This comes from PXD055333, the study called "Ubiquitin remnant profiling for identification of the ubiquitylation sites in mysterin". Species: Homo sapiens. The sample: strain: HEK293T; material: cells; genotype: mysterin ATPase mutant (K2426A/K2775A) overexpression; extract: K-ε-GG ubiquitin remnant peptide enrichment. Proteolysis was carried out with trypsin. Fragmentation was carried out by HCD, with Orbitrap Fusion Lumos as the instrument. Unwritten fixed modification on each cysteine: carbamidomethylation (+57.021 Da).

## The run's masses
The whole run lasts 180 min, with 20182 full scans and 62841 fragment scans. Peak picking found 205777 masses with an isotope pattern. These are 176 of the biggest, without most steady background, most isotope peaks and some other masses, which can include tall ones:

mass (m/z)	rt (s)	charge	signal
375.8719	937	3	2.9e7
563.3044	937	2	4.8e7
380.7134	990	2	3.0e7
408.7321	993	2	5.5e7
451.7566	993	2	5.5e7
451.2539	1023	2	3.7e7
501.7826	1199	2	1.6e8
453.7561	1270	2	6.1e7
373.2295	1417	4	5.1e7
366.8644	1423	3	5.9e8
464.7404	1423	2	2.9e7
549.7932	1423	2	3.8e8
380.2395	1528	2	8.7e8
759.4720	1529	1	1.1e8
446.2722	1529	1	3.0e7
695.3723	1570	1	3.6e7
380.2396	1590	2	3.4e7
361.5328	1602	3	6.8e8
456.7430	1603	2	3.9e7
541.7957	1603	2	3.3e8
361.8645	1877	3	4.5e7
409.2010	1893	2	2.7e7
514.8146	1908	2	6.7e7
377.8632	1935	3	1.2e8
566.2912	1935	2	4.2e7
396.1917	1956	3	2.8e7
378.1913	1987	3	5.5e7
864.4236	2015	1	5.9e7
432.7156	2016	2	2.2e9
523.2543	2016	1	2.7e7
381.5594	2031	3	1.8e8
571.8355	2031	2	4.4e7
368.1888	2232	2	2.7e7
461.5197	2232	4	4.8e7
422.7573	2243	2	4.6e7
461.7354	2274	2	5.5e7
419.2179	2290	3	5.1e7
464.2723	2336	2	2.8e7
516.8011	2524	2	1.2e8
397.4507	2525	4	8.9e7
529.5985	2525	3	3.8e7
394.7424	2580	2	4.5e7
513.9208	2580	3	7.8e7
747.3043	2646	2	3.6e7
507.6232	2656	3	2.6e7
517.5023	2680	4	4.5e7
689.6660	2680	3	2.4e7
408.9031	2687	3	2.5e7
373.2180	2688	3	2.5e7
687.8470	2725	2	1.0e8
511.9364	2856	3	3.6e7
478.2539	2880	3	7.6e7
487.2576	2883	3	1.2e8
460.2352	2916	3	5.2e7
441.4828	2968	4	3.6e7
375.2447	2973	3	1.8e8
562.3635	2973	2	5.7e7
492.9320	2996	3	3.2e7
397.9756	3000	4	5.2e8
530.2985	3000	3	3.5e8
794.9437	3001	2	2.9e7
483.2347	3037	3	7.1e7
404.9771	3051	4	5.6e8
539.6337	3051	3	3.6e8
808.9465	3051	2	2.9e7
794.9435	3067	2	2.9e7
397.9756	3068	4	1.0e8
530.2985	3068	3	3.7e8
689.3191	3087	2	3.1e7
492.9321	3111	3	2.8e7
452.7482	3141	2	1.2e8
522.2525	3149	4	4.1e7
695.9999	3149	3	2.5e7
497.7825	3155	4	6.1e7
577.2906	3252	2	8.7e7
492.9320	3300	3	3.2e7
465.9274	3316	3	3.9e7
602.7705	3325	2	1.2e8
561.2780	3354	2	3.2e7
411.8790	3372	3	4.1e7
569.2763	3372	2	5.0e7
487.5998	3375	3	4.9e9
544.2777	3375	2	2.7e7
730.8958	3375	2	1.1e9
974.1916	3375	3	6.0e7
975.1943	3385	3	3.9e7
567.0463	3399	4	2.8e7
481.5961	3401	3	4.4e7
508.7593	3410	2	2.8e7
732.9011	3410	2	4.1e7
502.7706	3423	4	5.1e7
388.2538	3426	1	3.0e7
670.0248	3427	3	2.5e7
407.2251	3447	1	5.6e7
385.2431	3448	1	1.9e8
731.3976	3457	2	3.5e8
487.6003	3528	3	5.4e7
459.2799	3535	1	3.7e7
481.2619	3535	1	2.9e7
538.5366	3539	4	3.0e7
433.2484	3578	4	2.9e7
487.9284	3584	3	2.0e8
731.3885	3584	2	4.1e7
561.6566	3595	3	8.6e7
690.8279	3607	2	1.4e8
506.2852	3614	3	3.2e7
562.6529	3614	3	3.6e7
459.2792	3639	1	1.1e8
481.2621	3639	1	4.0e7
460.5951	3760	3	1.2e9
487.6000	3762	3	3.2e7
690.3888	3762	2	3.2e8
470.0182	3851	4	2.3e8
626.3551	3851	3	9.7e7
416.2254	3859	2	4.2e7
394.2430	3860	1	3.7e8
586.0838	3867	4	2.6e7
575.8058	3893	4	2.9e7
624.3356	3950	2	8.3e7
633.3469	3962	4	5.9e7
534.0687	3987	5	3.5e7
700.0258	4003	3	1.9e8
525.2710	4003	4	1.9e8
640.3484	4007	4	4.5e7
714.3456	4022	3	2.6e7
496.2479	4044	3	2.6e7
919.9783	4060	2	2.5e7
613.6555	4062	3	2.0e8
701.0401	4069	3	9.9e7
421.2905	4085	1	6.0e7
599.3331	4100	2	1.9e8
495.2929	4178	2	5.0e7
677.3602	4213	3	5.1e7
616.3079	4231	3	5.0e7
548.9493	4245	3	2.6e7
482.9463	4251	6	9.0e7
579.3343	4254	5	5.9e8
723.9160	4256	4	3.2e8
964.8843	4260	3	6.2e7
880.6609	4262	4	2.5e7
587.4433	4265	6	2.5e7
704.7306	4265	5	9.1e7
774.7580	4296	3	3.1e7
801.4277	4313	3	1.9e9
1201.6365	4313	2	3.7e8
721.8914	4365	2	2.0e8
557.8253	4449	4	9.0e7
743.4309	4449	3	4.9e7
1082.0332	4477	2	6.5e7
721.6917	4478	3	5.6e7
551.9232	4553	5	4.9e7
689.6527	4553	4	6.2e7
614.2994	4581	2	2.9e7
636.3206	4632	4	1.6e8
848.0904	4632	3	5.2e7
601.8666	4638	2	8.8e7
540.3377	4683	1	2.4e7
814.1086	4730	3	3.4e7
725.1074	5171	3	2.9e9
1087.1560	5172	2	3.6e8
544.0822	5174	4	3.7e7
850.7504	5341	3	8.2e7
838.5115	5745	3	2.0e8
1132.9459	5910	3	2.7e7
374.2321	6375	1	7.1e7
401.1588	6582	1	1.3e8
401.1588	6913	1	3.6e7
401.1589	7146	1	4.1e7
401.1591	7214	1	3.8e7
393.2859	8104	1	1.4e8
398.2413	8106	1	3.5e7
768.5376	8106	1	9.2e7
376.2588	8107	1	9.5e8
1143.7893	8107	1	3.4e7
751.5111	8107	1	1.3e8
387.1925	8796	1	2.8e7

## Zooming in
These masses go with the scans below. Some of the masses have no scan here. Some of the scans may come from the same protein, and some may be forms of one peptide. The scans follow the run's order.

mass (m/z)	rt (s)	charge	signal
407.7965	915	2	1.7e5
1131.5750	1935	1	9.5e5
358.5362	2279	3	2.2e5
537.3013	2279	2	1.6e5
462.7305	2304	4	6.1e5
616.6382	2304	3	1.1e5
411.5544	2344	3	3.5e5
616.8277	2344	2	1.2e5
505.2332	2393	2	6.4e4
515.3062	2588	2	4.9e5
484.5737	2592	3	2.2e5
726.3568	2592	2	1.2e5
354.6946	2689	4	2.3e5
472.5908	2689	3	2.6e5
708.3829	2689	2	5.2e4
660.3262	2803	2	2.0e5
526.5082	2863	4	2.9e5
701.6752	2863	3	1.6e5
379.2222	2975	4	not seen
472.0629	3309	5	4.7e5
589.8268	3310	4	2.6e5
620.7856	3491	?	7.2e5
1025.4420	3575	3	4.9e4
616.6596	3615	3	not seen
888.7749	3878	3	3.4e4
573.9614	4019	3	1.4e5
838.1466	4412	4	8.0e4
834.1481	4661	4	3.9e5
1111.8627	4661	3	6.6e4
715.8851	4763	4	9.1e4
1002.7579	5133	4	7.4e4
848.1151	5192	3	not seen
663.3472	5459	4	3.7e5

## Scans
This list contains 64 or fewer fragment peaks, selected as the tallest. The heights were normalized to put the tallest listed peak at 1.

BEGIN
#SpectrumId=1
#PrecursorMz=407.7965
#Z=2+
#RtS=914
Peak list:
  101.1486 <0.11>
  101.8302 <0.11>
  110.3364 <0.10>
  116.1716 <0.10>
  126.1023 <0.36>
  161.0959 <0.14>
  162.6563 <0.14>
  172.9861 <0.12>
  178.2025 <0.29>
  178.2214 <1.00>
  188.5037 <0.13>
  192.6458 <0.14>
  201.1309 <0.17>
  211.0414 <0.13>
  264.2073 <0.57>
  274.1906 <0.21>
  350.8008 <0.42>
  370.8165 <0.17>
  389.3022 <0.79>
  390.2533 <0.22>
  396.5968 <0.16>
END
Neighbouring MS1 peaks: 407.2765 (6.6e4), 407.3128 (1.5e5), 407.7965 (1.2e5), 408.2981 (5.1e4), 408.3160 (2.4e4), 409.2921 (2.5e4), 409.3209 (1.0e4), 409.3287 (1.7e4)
Peaks accounted for: none
Peptide matches: not identified

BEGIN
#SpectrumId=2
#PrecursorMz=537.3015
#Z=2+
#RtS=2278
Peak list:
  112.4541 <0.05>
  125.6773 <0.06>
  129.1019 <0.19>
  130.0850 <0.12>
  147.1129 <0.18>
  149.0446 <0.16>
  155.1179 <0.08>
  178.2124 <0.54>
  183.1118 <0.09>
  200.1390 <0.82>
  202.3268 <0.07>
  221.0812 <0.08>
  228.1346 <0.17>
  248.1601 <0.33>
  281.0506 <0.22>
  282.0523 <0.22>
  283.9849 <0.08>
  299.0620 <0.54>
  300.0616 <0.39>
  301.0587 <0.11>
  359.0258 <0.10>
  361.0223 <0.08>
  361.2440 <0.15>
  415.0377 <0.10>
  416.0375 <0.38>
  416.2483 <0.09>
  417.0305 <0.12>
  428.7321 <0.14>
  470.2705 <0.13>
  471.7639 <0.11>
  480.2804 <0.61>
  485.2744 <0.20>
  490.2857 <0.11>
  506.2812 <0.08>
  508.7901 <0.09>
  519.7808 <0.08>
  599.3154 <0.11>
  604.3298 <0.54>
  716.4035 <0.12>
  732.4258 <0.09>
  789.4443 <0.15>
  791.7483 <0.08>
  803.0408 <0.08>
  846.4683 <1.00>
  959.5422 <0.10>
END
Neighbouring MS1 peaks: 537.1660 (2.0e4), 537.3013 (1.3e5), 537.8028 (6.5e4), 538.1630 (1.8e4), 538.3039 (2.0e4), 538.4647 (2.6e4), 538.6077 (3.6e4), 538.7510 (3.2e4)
Peaks accounted for: y1 +K 147.1129; y2 +T 248.1601; y3 +I 361.2440; y4 +E 490.2857; y5 +N 604.3298; y6 +K(+114.04) 846.4683; y7 +L 959.5422; y7++ 480.2804; b2 +NL 228.1346; b3 +K(+114.04) 470.2705; y1-H2O 129.1019; y1-NH3 130.0850; y7-NH3++ 471.7639; a2 200.1390; int(LK(+114.04)NE) 599.3154
Peptide matches:
- NLK(+114.04)NEITK (prob. 99%)
Protein: Coatomer subunit alpha (COPA, P53621)

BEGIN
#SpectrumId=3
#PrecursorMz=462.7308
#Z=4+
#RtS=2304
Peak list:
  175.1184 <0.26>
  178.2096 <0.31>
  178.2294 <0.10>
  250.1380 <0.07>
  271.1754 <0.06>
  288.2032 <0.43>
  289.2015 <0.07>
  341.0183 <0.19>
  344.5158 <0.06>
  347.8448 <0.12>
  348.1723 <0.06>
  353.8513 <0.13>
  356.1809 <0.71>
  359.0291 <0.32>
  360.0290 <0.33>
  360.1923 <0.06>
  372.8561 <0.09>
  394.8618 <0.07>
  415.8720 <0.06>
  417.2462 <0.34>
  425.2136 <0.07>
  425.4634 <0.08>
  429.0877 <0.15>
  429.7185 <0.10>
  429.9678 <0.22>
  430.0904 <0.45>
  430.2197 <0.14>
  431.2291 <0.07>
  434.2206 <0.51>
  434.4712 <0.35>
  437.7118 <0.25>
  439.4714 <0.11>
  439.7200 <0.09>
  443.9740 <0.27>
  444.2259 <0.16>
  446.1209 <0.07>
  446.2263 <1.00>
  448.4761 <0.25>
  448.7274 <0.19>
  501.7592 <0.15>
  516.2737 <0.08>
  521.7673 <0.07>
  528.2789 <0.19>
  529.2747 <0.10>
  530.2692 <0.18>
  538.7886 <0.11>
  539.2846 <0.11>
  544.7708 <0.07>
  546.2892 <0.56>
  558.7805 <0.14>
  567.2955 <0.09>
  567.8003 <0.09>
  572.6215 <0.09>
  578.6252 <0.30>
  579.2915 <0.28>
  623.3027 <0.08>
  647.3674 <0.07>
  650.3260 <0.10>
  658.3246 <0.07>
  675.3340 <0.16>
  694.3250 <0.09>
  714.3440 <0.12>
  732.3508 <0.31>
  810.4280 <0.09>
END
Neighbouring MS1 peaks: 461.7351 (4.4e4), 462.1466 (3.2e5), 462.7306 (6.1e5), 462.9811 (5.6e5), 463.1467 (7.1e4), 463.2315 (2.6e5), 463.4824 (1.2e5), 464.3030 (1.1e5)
Peaks accounted for: y1 +R 175.1184; y2 +L 288.2032; y3 +E 417.2462; y4 +E 546.2892; y5 +E 675.3340; y6 +G 732.3508; b4++ 250.1380; b6++ +PD 356.1809; b7++ +Y 437.7118; b8++ +K(+114.04) 558.7805; b8+++ 372.8561; y2-NH3 271.1754; y4-H2O 528.2789; y6-H2O 714.3440; b6-NH3 694.3250
Peptide matches:
- RGERPDYK(+114.04)GEEELR (prob. 99%)
Protein: Serine/arginine repetitive matrix protein 2 (SRRM2, Q9UQ35)

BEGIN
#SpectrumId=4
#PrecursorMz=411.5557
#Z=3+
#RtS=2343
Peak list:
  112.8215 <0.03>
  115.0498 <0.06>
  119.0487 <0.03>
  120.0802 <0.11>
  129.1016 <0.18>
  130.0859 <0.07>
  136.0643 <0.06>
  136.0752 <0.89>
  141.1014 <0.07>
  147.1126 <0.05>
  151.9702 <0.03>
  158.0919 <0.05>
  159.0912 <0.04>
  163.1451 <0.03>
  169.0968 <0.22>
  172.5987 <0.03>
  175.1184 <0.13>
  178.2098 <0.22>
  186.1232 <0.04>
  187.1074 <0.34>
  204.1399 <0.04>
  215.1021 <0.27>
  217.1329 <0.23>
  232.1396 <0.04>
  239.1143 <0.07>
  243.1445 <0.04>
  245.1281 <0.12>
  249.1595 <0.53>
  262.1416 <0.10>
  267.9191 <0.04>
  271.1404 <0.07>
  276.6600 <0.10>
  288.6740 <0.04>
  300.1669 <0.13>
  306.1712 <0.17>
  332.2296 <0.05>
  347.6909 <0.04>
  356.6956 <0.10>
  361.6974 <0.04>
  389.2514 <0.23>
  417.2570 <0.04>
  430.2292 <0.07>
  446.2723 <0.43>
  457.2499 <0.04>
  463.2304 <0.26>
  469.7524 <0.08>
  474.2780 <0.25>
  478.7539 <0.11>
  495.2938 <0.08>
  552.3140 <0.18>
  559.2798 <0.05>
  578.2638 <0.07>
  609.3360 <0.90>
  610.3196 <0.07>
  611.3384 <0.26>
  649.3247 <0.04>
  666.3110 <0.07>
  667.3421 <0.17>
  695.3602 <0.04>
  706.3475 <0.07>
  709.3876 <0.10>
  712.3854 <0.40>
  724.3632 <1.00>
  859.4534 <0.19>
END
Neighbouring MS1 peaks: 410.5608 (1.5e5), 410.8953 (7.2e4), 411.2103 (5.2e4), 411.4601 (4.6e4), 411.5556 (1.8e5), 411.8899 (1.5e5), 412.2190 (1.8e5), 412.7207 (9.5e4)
Peaks accounted for: y1 +R 175.1184; y2 +K(+114.04) 417.2570; y3 +G 474.2780; y4 +H 611.3384; y4++ 306.1712; y5 +T 712.3854; y5++ 356.6956; y6 +F 859.4534; y6++ 430.2292; y7++ +P 478.7539; y1-NH3 158.0919; y3-NH3 457.2499; y5-NH3 695.3602; y5-H2O++ 347.6909; y7-H2O++ 469.7524; a2 249.1595; immonium F 120.0802; immonium Y 136.0752
Peptide matches:
- YIPFTHGK(+114.04)R (prob. 99%)
Protein: Protein RER1 (RER1, O15258)

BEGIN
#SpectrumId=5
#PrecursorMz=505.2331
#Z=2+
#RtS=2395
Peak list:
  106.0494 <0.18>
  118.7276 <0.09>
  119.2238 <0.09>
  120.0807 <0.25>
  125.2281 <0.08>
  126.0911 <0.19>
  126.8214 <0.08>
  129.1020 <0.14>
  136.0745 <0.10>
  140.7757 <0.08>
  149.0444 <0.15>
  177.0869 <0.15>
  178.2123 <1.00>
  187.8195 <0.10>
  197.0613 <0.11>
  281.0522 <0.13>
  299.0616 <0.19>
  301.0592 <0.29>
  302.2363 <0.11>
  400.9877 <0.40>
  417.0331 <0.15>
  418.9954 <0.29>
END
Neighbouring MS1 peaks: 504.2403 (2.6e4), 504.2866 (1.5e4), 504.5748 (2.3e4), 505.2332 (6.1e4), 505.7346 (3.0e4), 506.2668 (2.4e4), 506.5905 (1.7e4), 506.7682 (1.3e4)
Peaks accounted for: y1 +S 106.0494; y2 +A 177.0869; immonium F 120.0807
Peptide matches:
- EDAGK(+114.04)AFAS (prob. 60%)
Protein: Protein RER1 (RER1, O15258), if the peptide is right

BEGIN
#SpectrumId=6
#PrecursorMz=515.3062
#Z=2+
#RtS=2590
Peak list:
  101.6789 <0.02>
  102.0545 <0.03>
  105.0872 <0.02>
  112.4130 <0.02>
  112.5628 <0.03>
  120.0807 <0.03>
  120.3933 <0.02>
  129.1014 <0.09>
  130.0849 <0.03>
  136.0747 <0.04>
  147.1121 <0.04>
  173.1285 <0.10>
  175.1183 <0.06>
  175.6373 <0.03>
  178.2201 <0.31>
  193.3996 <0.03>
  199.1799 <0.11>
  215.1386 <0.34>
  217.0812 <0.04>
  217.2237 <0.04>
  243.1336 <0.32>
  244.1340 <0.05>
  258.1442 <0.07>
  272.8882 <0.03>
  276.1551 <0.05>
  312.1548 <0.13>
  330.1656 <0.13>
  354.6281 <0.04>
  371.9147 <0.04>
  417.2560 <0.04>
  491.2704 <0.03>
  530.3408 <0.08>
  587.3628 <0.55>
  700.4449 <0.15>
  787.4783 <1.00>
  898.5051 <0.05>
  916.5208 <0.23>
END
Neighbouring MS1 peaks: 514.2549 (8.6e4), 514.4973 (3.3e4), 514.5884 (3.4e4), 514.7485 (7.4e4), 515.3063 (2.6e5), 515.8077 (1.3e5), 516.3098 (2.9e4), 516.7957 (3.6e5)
Peaks accounted for: y1 +R 175.1183; y2 +K(+114.04) 417.2560; y3 +L 530.3408; y4 +G 587.3628; y5 +I 700.4449; y6 +S 787.4783; y7 +E 916.5208; b2 +IE 243.1336; b3 +S 330.1656; y7-H2O 898.5051; b3-H2O 312.1548; a2 215.1386; int(ES) 217.0812; int(SIG) 258.1442; immonium E 102.0545; b2 iso1 244.1340
Peptide matches:
- IESIGLK(+114.04)R (prob. 99%)
Protein: PRA1 family protein 2 (PRAF2, O60831)

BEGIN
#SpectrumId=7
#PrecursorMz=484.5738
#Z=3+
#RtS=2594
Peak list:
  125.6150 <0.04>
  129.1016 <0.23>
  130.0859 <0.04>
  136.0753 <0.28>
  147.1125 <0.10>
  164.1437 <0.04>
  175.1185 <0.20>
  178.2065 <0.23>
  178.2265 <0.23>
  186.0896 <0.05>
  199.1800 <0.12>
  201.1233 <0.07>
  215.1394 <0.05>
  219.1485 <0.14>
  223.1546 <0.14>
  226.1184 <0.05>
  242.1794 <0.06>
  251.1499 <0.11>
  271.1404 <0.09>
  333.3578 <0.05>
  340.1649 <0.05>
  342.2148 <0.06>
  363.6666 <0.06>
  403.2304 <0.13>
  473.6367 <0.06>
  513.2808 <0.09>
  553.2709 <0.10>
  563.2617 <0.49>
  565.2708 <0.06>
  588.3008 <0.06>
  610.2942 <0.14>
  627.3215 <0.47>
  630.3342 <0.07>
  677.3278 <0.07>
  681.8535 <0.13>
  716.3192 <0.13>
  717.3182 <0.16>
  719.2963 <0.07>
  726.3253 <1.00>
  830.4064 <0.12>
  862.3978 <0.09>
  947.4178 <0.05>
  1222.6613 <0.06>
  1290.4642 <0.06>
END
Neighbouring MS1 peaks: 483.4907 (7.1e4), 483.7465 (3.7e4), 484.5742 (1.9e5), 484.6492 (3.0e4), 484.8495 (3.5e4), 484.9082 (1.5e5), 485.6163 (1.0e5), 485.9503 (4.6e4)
Peaks accounted for: y1 +R 175.1185; y3 +LD 403.2304; y4 +C 563.2617; y5 +Y 726.3253; y5++ 363.6666; b2 +VK(+114.04) 342.2148; b4 +GN 513.2808; b5 +N 627.3215; b5-NH3 610.2942; immonium Y 136.0753
Peptide matches:
- VK(+114.04)GNNVYCLDR (prob. 99%)
Protein: Coatomer subunit alpha (COPA, P53621)

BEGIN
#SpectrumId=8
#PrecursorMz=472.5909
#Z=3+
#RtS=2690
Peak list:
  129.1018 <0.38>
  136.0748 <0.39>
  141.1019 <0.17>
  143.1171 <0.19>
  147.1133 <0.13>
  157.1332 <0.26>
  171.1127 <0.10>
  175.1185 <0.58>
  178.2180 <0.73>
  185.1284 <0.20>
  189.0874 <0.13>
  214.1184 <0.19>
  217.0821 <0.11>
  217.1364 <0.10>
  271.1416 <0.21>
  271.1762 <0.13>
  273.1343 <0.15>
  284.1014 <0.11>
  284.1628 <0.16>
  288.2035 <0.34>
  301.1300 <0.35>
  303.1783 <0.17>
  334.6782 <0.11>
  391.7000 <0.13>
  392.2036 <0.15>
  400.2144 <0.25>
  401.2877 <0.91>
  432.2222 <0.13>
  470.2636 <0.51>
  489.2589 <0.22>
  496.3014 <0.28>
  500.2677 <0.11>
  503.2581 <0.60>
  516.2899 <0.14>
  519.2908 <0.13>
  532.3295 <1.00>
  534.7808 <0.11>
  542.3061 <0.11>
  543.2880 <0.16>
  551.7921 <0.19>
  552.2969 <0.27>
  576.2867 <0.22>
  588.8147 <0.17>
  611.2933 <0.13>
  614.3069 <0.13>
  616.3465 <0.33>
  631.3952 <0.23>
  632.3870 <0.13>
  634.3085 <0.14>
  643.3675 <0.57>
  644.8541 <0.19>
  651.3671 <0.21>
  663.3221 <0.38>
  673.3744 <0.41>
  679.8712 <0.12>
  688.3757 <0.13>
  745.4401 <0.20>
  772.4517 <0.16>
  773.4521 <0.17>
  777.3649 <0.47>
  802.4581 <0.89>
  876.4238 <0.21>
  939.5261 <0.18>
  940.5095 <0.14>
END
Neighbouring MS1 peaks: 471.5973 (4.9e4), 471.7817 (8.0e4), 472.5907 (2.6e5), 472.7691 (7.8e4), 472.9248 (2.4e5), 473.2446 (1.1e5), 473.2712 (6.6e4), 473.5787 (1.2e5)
Peaks accounted for: y1 +R 175.1185; y2 +L 288.2035; y3 +L 401.2877; y4 +M 532.3295; y5 +V 631.3952; y6 +N 745.4401; y7 +G 802.4581; y8 +H 939.5261; y8++ 470.2636; y9++ +Y 551.7921; b4 614.3069; y2-NH3 271.1762; y9-NH3++ 543.2880; int(GNV) 271.1416; immonium Y 136.0748
Peptide matches:
- AK(+114.04)YHGNVMLLR (prob. 99%)
Protein: Fatty acid synthase (FASN, P49327)

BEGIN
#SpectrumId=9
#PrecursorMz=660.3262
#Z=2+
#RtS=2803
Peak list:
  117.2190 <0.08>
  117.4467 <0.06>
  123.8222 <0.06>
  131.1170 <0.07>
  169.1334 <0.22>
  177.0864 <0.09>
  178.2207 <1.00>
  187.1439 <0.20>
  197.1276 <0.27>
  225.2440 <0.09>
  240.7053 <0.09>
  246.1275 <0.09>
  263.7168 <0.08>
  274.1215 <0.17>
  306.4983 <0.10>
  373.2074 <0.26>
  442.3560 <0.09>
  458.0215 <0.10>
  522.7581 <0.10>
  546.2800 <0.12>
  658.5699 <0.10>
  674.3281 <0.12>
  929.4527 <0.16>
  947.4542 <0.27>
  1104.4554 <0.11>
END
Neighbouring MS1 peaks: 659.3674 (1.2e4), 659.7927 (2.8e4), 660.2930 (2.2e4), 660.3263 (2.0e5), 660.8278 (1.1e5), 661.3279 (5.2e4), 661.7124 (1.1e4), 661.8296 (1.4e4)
Peaks accounted for: y2 +AS 177.0864; y4 +PV 373.2074; b2 +LC 274.1215; a2 246.1275
Peptide matches:
- LCQK(+114.04)TMAPVAS (prob. 90%)
Protein: Replication factor C subunit 2 (RFC2, P35250)

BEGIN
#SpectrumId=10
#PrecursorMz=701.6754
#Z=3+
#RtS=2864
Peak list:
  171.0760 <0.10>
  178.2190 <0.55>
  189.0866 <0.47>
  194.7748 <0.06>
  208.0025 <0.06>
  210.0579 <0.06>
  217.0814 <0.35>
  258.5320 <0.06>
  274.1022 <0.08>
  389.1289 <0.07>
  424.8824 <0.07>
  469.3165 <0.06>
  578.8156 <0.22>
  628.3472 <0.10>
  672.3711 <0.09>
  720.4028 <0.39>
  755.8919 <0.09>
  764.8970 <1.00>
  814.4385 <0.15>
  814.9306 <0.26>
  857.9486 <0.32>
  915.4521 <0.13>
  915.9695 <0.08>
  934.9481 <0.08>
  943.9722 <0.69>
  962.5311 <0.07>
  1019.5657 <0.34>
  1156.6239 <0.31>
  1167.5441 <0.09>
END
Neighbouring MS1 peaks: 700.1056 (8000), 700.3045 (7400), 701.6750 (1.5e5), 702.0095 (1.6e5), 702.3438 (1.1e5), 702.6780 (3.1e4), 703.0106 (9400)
Peaks accounted for: y6 720.4028; y7 +K(+114.04) 962.5311; y8 +G 1019.5657; y9 +H 1156.6239; y9++ 578.8156; y10++ +V 628.3472; y13++ +GES 764.8970; y14++ +V 814.4385; y15++ +S 857.9486; y16++ +D 915.4521; y17++ +G 943.9722; b2 +SE 217.0814; b3 +G 274.1022; b4 +D 389.1289; y13-H2O++ 755.8919; a2 189.0866
Peptide matches:
- SEGDSVGESVHGK(+114.04)PSVVYR (prob. 99%)
Protein: Protein RER1 (RER1, O15258)

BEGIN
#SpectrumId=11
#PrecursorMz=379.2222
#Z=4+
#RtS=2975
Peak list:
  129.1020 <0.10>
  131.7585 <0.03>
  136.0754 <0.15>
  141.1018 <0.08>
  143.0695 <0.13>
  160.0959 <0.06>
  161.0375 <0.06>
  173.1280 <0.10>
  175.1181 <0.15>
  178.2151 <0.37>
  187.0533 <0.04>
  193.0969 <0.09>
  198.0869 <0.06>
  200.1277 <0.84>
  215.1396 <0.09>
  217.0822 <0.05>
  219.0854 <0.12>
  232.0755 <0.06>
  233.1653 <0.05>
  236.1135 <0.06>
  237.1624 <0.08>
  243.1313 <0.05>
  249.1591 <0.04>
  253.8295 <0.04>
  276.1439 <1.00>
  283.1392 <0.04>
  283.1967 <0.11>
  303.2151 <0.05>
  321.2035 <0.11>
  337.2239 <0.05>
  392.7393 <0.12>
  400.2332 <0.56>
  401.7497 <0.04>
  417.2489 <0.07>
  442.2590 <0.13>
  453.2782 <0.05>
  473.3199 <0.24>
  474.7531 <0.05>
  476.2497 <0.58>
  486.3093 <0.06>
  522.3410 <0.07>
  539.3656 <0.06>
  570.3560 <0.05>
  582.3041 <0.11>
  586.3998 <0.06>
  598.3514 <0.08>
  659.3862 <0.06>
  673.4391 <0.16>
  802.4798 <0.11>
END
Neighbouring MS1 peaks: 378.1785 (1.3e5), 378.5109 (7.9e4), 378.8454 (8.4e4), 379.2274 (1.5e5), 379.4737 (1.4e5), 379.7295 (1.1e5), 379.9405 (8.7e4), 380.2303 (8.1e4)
Peaks accounted for: y1 +R 175.1181; y2 +K 303.2151; y4 +GL 473.3199; y4++ 237.1624; y5 +I 586.3998; y6 +S 673.4391; y6++ 337.2239; y7 +E 802.4798; y7++ 401.7497; b2 +IE 243.1313; y7-H2O++ 392.7393; y9-H2O++ 570.3560; a2 215.1396
Peptide matches:
- IENK(+114.04)IESIGLKR (prob. 99%)
Protein: PRA1 family protein 2 (PRAF2, O60831)

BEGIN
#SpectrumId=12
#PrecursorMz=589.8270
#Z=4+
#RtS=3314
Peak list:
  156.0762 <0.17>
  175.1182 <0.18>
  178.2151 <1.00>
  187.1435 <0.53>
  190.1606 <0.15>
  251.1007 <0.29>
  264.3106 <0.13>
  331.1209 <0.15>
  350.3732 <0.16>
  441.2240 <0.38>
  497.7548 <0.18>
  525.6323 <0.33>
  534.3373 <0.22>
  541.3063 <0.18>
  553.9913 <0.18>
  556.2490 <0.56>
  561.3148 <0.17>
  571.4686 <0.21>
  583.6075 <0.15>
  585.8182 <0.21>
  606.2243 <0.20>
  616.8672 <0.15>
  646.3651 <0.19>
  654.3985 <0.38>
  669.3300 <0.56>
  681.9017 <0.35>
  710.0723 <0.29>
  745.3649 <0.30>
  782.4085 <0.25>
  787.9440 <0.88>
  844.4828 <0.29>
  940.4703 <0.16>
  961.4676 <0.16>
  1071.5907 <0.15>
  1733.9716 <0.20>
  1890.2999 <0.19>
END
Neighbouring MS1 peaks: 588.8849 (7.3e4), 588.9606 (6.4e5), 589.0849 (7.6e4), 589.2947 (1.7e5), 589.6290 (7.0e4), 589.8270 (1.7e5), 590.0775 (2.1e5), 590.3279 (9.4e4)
Peaks accounted for: y1 +R 175.1182; y3 +HE 441.2240; y4 +D 556.2490; y5 +L 669.3300; y6 +I 782.4085; y8++ +PD 497.7548; b5 541.3063; b6 +L 654.3985; b11++ 681.9017; b13++ +PD 787.9440; b13+++ 525.6323; b14++ +I 844.4828
Peptide matches:
- RLEAALVK(+114.04)RPNPDILDHER (prob. 90%)
Protein: Serine/arginine repetitive matrix protein 2 (SRRM2, Q9UQ35)

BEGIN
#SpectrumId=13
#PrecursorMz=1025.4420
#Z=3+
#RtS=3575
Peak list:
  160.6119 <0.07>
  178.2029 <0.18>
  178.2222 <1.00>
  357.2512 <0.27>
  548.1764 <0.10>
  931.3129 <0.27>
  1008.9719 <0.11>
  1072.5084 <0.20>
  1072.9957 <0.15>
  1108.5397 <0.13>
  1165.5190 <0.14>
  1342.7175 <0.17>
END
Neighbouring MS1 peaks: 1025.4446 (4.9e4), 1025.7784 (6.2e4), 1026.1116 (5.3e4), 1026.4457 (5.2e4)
Peaks accounted for: y3 +PLK 357.2512; y12 1342.7175; y20++ 1072.5084; b8 931.3129
Peptide matches:
- (-17.03)-QSCEEENAGAEDQDGEGEGSK(+114.04)TALQPLK (prob. 60%)
Protein: CD276 antigen (CD276, Q5ZPR3), if the peptide is right

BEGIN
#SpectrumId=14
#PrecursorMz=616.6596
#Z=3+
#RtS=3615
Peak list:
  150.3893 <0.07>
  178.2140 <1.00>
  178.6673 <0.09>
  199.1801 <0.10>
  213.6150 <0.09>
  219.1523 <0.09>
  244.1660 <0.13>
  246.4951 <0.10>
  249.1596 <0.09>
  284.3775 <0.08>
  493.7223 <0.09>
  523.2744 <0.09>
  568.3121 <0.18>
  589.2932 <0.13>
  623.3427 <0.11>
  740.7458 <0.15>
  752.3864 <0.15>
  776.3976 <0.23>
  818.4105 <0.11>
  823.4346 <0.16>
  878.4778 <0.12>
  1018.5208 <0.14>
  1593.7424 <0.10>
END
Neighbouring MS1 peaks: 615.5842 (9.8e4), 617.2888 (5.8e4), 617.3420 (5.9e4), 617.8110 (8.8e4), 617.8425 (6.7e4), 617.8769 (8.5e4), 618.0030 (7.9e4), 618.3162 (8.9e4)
Peaks accounted for: y6 823.4346; b5 568.3121; b8 +PVN 878.4778
Peptide matches:
- KNPEVPVNFAEFSK(+114.04)K (prob. 85%)
Protein: High mobility group protein B3 (HMGB3, O15347)

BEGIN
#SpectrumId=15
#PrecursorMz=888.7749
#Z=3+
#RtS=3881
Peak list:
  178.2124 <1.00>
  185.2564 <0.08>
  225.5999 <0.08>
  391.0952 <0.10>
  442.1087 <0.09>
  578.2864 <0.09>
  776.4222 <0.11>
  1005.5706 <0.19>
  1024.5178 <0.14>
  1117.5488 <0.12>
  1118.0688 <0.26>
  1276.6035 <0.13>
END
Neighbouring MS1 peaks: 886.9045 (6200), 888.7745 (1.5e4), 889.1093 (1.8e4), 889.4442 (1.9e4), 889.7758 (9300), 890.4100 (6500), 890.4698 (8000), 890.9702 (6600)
Peaks accounted for: y8 1005.5706; y17++ 1024.5178; y18++ +W 1117.5488
Peptide matches:
- LGEMWNNLNDSEKQPYITK(+114.04)AAK (prob. 50%)
- LGEMWNNLNDSEKQPYITKAAK(+114.04) (prob. 5%)
Protein: High mobility group protein B3 (HMGB3, O15347), if the peptide is right

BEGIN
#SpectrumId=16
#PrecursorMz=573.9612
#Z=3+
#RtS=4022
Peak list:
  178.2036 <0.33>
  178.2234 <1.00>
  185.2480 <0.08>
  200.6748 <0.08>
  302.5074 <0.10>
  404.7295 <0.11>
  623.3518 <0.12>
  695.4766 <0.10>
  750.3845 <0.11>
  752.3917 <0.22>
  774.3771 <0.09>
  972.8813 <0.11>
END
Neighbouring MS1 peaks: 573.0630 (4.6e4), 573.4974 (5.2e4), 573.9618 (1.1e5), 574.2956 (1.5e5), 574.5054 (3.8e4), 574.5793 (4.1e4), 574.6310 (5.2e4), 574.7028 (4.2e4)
Peaks accounted for: y4 623.3518; y5 +E 752.3917; b7 750.3845
Peptide matches:
- NPEVPVNFAEFSK(+114.04)K (prob. 50%)
- NPEVPVNFAEFSKK(+114.04) (prob. 5%)
Protein: High mobility group protein B3 (HMGB3, O15347), if the peptide is right

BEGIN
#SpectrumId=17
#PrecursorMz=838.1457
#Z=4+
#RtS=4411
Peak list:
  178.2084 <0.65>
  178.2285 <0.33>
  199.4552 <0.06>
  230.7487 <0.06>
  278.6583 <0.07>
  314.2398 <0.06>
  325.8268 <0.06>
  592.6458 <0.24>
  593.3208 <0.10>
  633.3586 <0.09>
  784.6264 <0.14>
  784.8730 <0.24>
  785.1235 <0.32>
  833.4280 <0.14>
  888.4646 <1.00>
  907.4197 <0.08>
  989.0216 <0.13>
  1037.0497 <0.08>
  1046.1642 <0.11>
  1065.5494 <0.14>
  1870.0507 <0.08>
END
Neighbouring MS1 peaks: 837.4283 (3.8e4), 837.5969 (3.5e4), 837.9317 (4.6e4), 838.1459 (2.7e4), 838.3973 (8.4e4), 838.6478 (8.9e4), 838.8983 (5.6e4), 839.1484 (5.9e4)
Peaks accounted for: y13++ 888.4646; y13+++ 592.6458; y16++ +PSL 1037.0497; y17++ +G 1065.5494; y26++++ 784.6264; y26++++ iso1 784.8730; y26++++ iso2 785.1235
Peptide matches:
- VDPSLM(+15.99)EDSDDGPSLPTK(+114.04)QNEEFRPFIR (prob. 60%)
Protein: Protein RER1 (RER1, O15258), if the peptide is right

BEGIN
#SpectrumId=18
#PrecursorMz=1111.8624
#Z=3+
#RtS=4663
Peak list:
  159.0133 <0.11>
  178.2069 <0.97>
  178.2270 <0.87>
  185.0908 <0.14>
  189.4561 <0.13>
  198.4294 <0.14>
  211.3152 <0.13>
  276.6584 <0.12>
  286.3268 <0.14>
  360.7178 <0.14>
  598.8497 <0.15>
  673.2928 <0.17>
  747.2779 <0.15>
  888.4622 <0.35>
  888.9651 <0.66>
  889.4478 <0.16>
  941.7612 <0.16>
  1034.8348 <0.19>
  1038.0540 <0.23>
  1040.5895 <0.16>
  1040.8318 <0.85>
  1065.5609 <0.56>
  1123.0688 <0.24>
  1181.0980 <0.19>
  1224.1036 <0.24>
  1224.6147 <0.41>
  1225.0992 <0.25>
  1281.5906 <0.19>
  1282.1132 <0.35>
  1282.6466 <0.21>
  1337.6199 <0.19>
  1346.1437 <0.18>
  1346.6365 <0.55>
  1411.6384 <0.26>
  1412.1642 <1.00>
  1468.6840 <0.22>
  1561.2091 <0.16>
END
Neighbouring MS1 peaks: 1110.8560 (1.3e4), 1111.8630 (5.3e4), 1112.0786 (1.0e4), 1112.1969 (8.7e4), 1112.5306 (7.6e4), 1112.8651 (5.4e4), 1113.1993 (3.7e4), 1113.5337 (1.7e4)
Peaks accounted for: y13++ 888.4622; y17++ 1065.5609; y18++ +D 1123.0688; y20++ +SD 1224.1036; y21++ +D 1281.5906; y22++ +E 1346.1437; y23++ +M 1411.6384; y22-NH3++ 1337.6199; y13++ iso1 888.9651; y20++ iso1 1224.6147; y22++ iso1 1346.6365
Peptide matches:
- VDPSLMEDSDDGPSLPTK(+114.04)QNEEFRPFIR (prob. 90%)
Protein: Protein RER1 (RER1, O15258)

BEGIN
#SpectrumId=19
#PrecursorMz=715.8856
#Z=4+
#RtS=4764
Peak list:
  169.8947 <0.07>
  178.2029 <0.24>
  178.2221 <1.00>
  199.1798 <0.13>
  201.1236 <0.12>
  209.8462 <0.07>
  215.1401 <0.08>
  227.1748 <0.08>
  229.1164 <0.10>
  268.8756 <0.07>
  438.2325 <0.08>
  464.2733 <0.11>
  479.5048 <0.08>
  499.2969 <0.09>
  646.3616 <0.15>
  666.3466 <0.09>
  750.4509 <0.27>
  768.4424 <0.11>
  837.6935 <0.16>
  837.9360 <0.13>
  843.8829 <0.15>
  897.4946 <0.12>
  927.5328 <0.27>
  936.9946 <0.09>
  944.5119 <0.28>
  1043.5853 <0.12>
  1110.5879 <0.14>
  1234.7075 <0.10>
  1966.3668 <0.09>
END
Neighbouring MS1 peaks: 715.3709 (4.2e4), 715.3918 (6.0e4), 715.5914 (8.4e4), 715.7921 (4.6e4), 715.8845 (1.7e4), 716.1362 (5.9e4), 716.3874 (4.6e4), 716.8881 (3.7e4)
Peaks accounted for: y3 +QYK 438.2325; y5 +EV 666.3466; y15++ 936.9946; y18++ +PHI 1110.5879; b2 +LD 229.1164; a2 201.1236
Peptide matches:
- LDGEIIPHIPANQEVLNK(+114.04)VEVQYK (prob. 60%)
Protein: Adenylosuccinate synthetase isozyme 2 (ADSS2, P30520), if the peptide is right

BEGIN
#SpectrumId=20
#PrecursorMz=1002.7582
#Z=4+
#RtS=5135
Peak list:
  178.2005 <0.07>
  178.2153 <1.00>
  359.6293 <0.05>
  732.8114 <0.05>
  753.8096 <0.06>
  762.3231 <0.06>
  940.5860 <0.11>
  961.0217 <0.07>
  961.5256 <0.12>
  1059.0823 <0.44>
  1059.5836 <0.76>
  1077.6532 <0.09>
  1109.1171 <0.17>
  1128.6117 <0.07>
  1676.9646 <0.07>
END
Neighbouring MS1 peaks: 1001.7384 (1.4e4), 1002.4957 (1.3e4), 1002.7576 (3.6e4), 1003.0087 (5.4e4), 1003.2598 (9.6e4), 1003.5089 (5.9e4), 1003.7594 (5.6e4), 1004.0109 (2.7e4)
Peaks accounted for: y7 940.5860; y8 +H 1077.6532; y17++ 961.0217; y19++ +PV 1059.0823; y17++ iso1 961.5256; y19++ iso1 1059.5836
Peptide matches:
- GAGFNQNN(+0.98)GAGSENFGLGVVPVSASPSSVEVHPVLEK(+114.04)LK (prob. 35%)
- GAGFNQNNGAGSEN(+0.98)FGLGVVPVSASPSSVEVHPVLEK(+114.04)LK (prob. 5%)
- GAGFNQN(+0.98)NGAGSENFGLGVVPVSASPSSVEVHPVLEK(+114.04)LK (prob. 5%)
- GAGFN(+0.98)QNNGAGSENFGLGVVPVSASPSSVEVHPVLEK(+114.04)LK (prob. 5%)
Protein: YTH domain-containing family protein 3 (YTHDF3, Q7Z739), if the peptide is right

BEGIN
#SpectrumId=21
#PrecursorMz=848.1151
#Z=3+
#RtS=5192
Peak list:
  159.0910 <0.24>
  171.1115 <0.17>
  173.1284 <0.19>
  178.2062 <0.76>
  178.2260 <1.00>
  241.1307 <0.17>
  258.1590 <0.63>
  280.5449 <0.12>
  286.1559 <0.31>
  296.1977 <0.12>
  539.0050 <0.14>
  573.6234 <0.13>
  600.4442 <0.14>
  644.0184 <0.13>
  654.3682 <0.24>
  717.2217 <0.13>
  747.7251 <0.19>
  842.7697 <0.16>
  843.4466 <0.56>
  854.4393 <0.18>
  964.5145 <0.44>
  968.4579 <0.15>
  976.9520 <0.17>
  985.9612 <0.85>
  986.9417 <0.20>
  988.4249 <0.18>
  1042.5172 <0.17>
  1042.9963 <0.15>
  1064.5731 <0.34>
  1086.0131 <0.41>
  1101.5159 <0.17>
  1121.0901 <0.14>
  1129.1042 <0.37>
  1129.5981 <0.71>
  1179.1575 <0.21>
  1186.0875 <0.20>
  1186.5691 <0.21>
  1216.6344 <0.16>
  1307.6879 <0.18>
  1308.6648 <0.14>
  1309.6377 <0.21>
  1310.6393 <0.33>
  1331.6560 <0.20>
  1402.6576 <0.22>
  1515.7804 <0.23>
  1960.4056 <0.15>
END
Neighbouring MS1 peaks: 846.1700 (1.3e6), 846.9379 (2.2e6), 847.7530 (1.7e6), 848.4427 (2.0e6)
Peaks accounted for: y10 1216.6344; y11 +D 1331.6560; y13 +LA 1515.7804; y15++ +GI 843.4466; y16++ +K(+114.04) 964.5145; y18++ +SL 1064.5731; y19++ +E 1129.1042; b2 +WV 286.1559; a2 258.1590; immonium W 159.0910; y19++ iso1 1129.5981
Peptide matches:
- WVESLK(+114.04)GILADEDSSRPVWLK (prob. 90%)
Protein: Fatty acid synthase (FASN, P49327)

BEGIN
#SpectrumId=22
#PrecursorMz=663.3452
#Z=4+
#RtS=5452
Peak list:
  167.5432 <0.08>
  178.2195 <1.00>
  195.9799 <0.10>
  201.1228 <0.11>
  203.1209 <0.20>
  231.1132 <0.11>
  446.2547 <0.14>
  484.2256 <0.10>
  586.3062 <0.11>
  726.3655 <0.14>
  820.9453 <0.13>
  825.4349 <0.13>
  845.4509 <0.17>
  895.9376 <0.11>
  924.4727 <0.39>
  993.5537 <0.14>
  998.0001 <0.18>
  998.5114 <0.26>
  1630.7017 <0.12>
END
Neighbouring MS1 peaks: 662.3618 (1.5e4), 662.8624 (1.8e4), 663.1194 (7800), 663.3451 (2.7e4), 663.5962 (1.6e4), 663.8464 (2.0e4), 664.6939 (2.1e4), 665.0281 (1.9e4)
Peaks accounted for: y4 484.2256; y6 +LE 726.3655; y7 +V 825.4349; y14++ 845.4509; y16++ +GT 924.4727; y17++ +F 998.0001
Peptide matches:
- GITGVDLFGTTDAVVK(+114.04)HVLEGHDR (prob. 90%)
Protein: Coatomer subunit alpha (COPA, P53621)

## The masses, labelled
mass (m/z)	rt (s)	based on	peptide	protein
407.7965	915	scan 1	no label	-
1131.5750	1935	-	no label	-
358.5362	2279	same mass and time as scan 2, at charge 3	NLK(+114.04)NEITK	COPA
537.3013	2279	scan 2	NLK(+114.04)NEITK	COPA
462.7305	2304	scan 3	RGERPDYK(+114.04)GEEELR	SRRM2
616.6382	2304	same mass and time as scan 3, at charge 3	RGERPDYK(+114.04)GEEELR	SRRM2
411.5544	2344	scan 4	YIPFTHGK(+114.04)R	RER1
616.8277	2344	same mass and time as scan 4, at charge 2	YIPFTHGK(+114.04)R	RER1
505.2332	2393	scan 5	EDAGK(+114.04)AFAS (uncertain)	RER1, if the peptide is right
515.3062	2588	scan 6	IESIGLK(+114.04)R	PRAF2
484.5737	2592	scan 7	VK(+114.04)GNNVYCLDR	COPA
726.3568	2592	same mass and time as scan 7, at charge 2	VK(+114.04)GNNVYCLDR	COPA
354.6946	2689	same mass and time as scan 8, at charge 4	AK(+114.04)YHGNVMLLR	FASN
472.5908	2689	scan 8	AK(+114.04)YHGNVMLLR	FASN
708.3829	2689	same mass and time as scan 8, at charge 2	AK(+114.04)YHGNVMLLR	FASN
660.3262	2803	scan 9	LCQK(+114.04)TMAPVAS	RFC2
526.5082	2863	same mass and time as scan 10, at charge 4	SEGDSVGESVHGK(+114.04)PSVVYR	RER1
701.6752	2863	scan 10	SEGDSVGESVHGK(+114.04)PSVVYR	RER1
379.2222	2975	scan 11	IENK(+114.04)IESIGLKR	PRAF2
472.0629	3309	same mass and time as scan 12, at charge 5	RLEAALVK(+114.04)RPNPDILDHER	SRRM2
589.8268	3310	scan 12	RLEAALVK(+114.04)RPNPDILDHER	SRRM2
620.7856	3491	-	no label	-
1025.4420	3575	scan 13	(-17.03)-QSCEEENAGAEDQDGEGEGSK(+114.04)TALQPLK (uncertain)	CD276, if the peptide is right
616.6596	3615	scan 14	KNPEVPVNFAEFSK(+114.04)K	HMGB3
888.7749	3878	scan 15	LGEMWNNLNDSEKQPYITK(+114.04)AAK (uncertain)	HMGB3, if the peptide is right
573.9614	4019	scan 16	NPEVPVNFAEFSK(+114.04)K (uncertain)	HMGB3, if the peptide is right
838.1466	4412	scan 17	VDPSLM(+15.99)EDSDDGPSLPTK(+114.04)QNEEFRPFIR (uncertain)	RER1, if the peptide is right
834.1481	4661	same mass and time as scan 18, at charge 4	VDPSLMEDSDDGPSLPTK(+114.04)QNEEFRPFIR	RER1
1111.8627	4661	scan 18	VDPSLMEDSDDGPSLPTK(+114.04)QNEEFRPFIR	RER1
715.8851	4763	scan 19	LDGEIIPHIPANQEVLNK(+114.04)VEVQYK (uncertain)	ADSS2, if the peptide is right
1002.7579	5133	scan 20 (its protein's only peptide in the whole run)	GAGFNQNN(+0.98)GAGSENFGLGVVPVSASPSSVEVHPVLEK(+114.04)LK (only a guess)	YTHDF3, if the peptide is right (rests on one peptide)
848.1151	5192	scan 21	WVESLK(+114.04)GILADEDSSRPVWLK	FASN
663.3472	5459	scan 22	GITGVDLFGTTDAVVK(+114.04)HVLEGHDR	COPA

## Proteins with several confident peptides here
- Scans 2, 7 and 22: 3 peptides of Coatomer subunit alpha (COPA, P53621). These scans cover residues 183-206, 439-446 and 573-583 of its 1224 residues.
- Scans 3 and 12: 2 peptides of Serine/arginine repetitive matrix protein 2 (SRRM2, Q9UQ35). These scans cover residues 30-62 of its 2752 residues.
- Scans 4, 10 and 18: 3 peptides of Protein RER1 (RER1, O15258). These scans cover residues 2-20, 87-114 and 174-182 of its 196 residues. Scans 5 and 17 may belong here too.
- Scans 6 and 11: 2 peptides of PRA1 family protein 2 (PRAF2, O60831). These scans cover residues 149-160 of its 178 residues.
- Scans 8 and 21: 2 peptides of Fatty acid synthase (FASN, P49327). These scans cover residues 1424-1444 and 2437-2447 of its 2511 residues.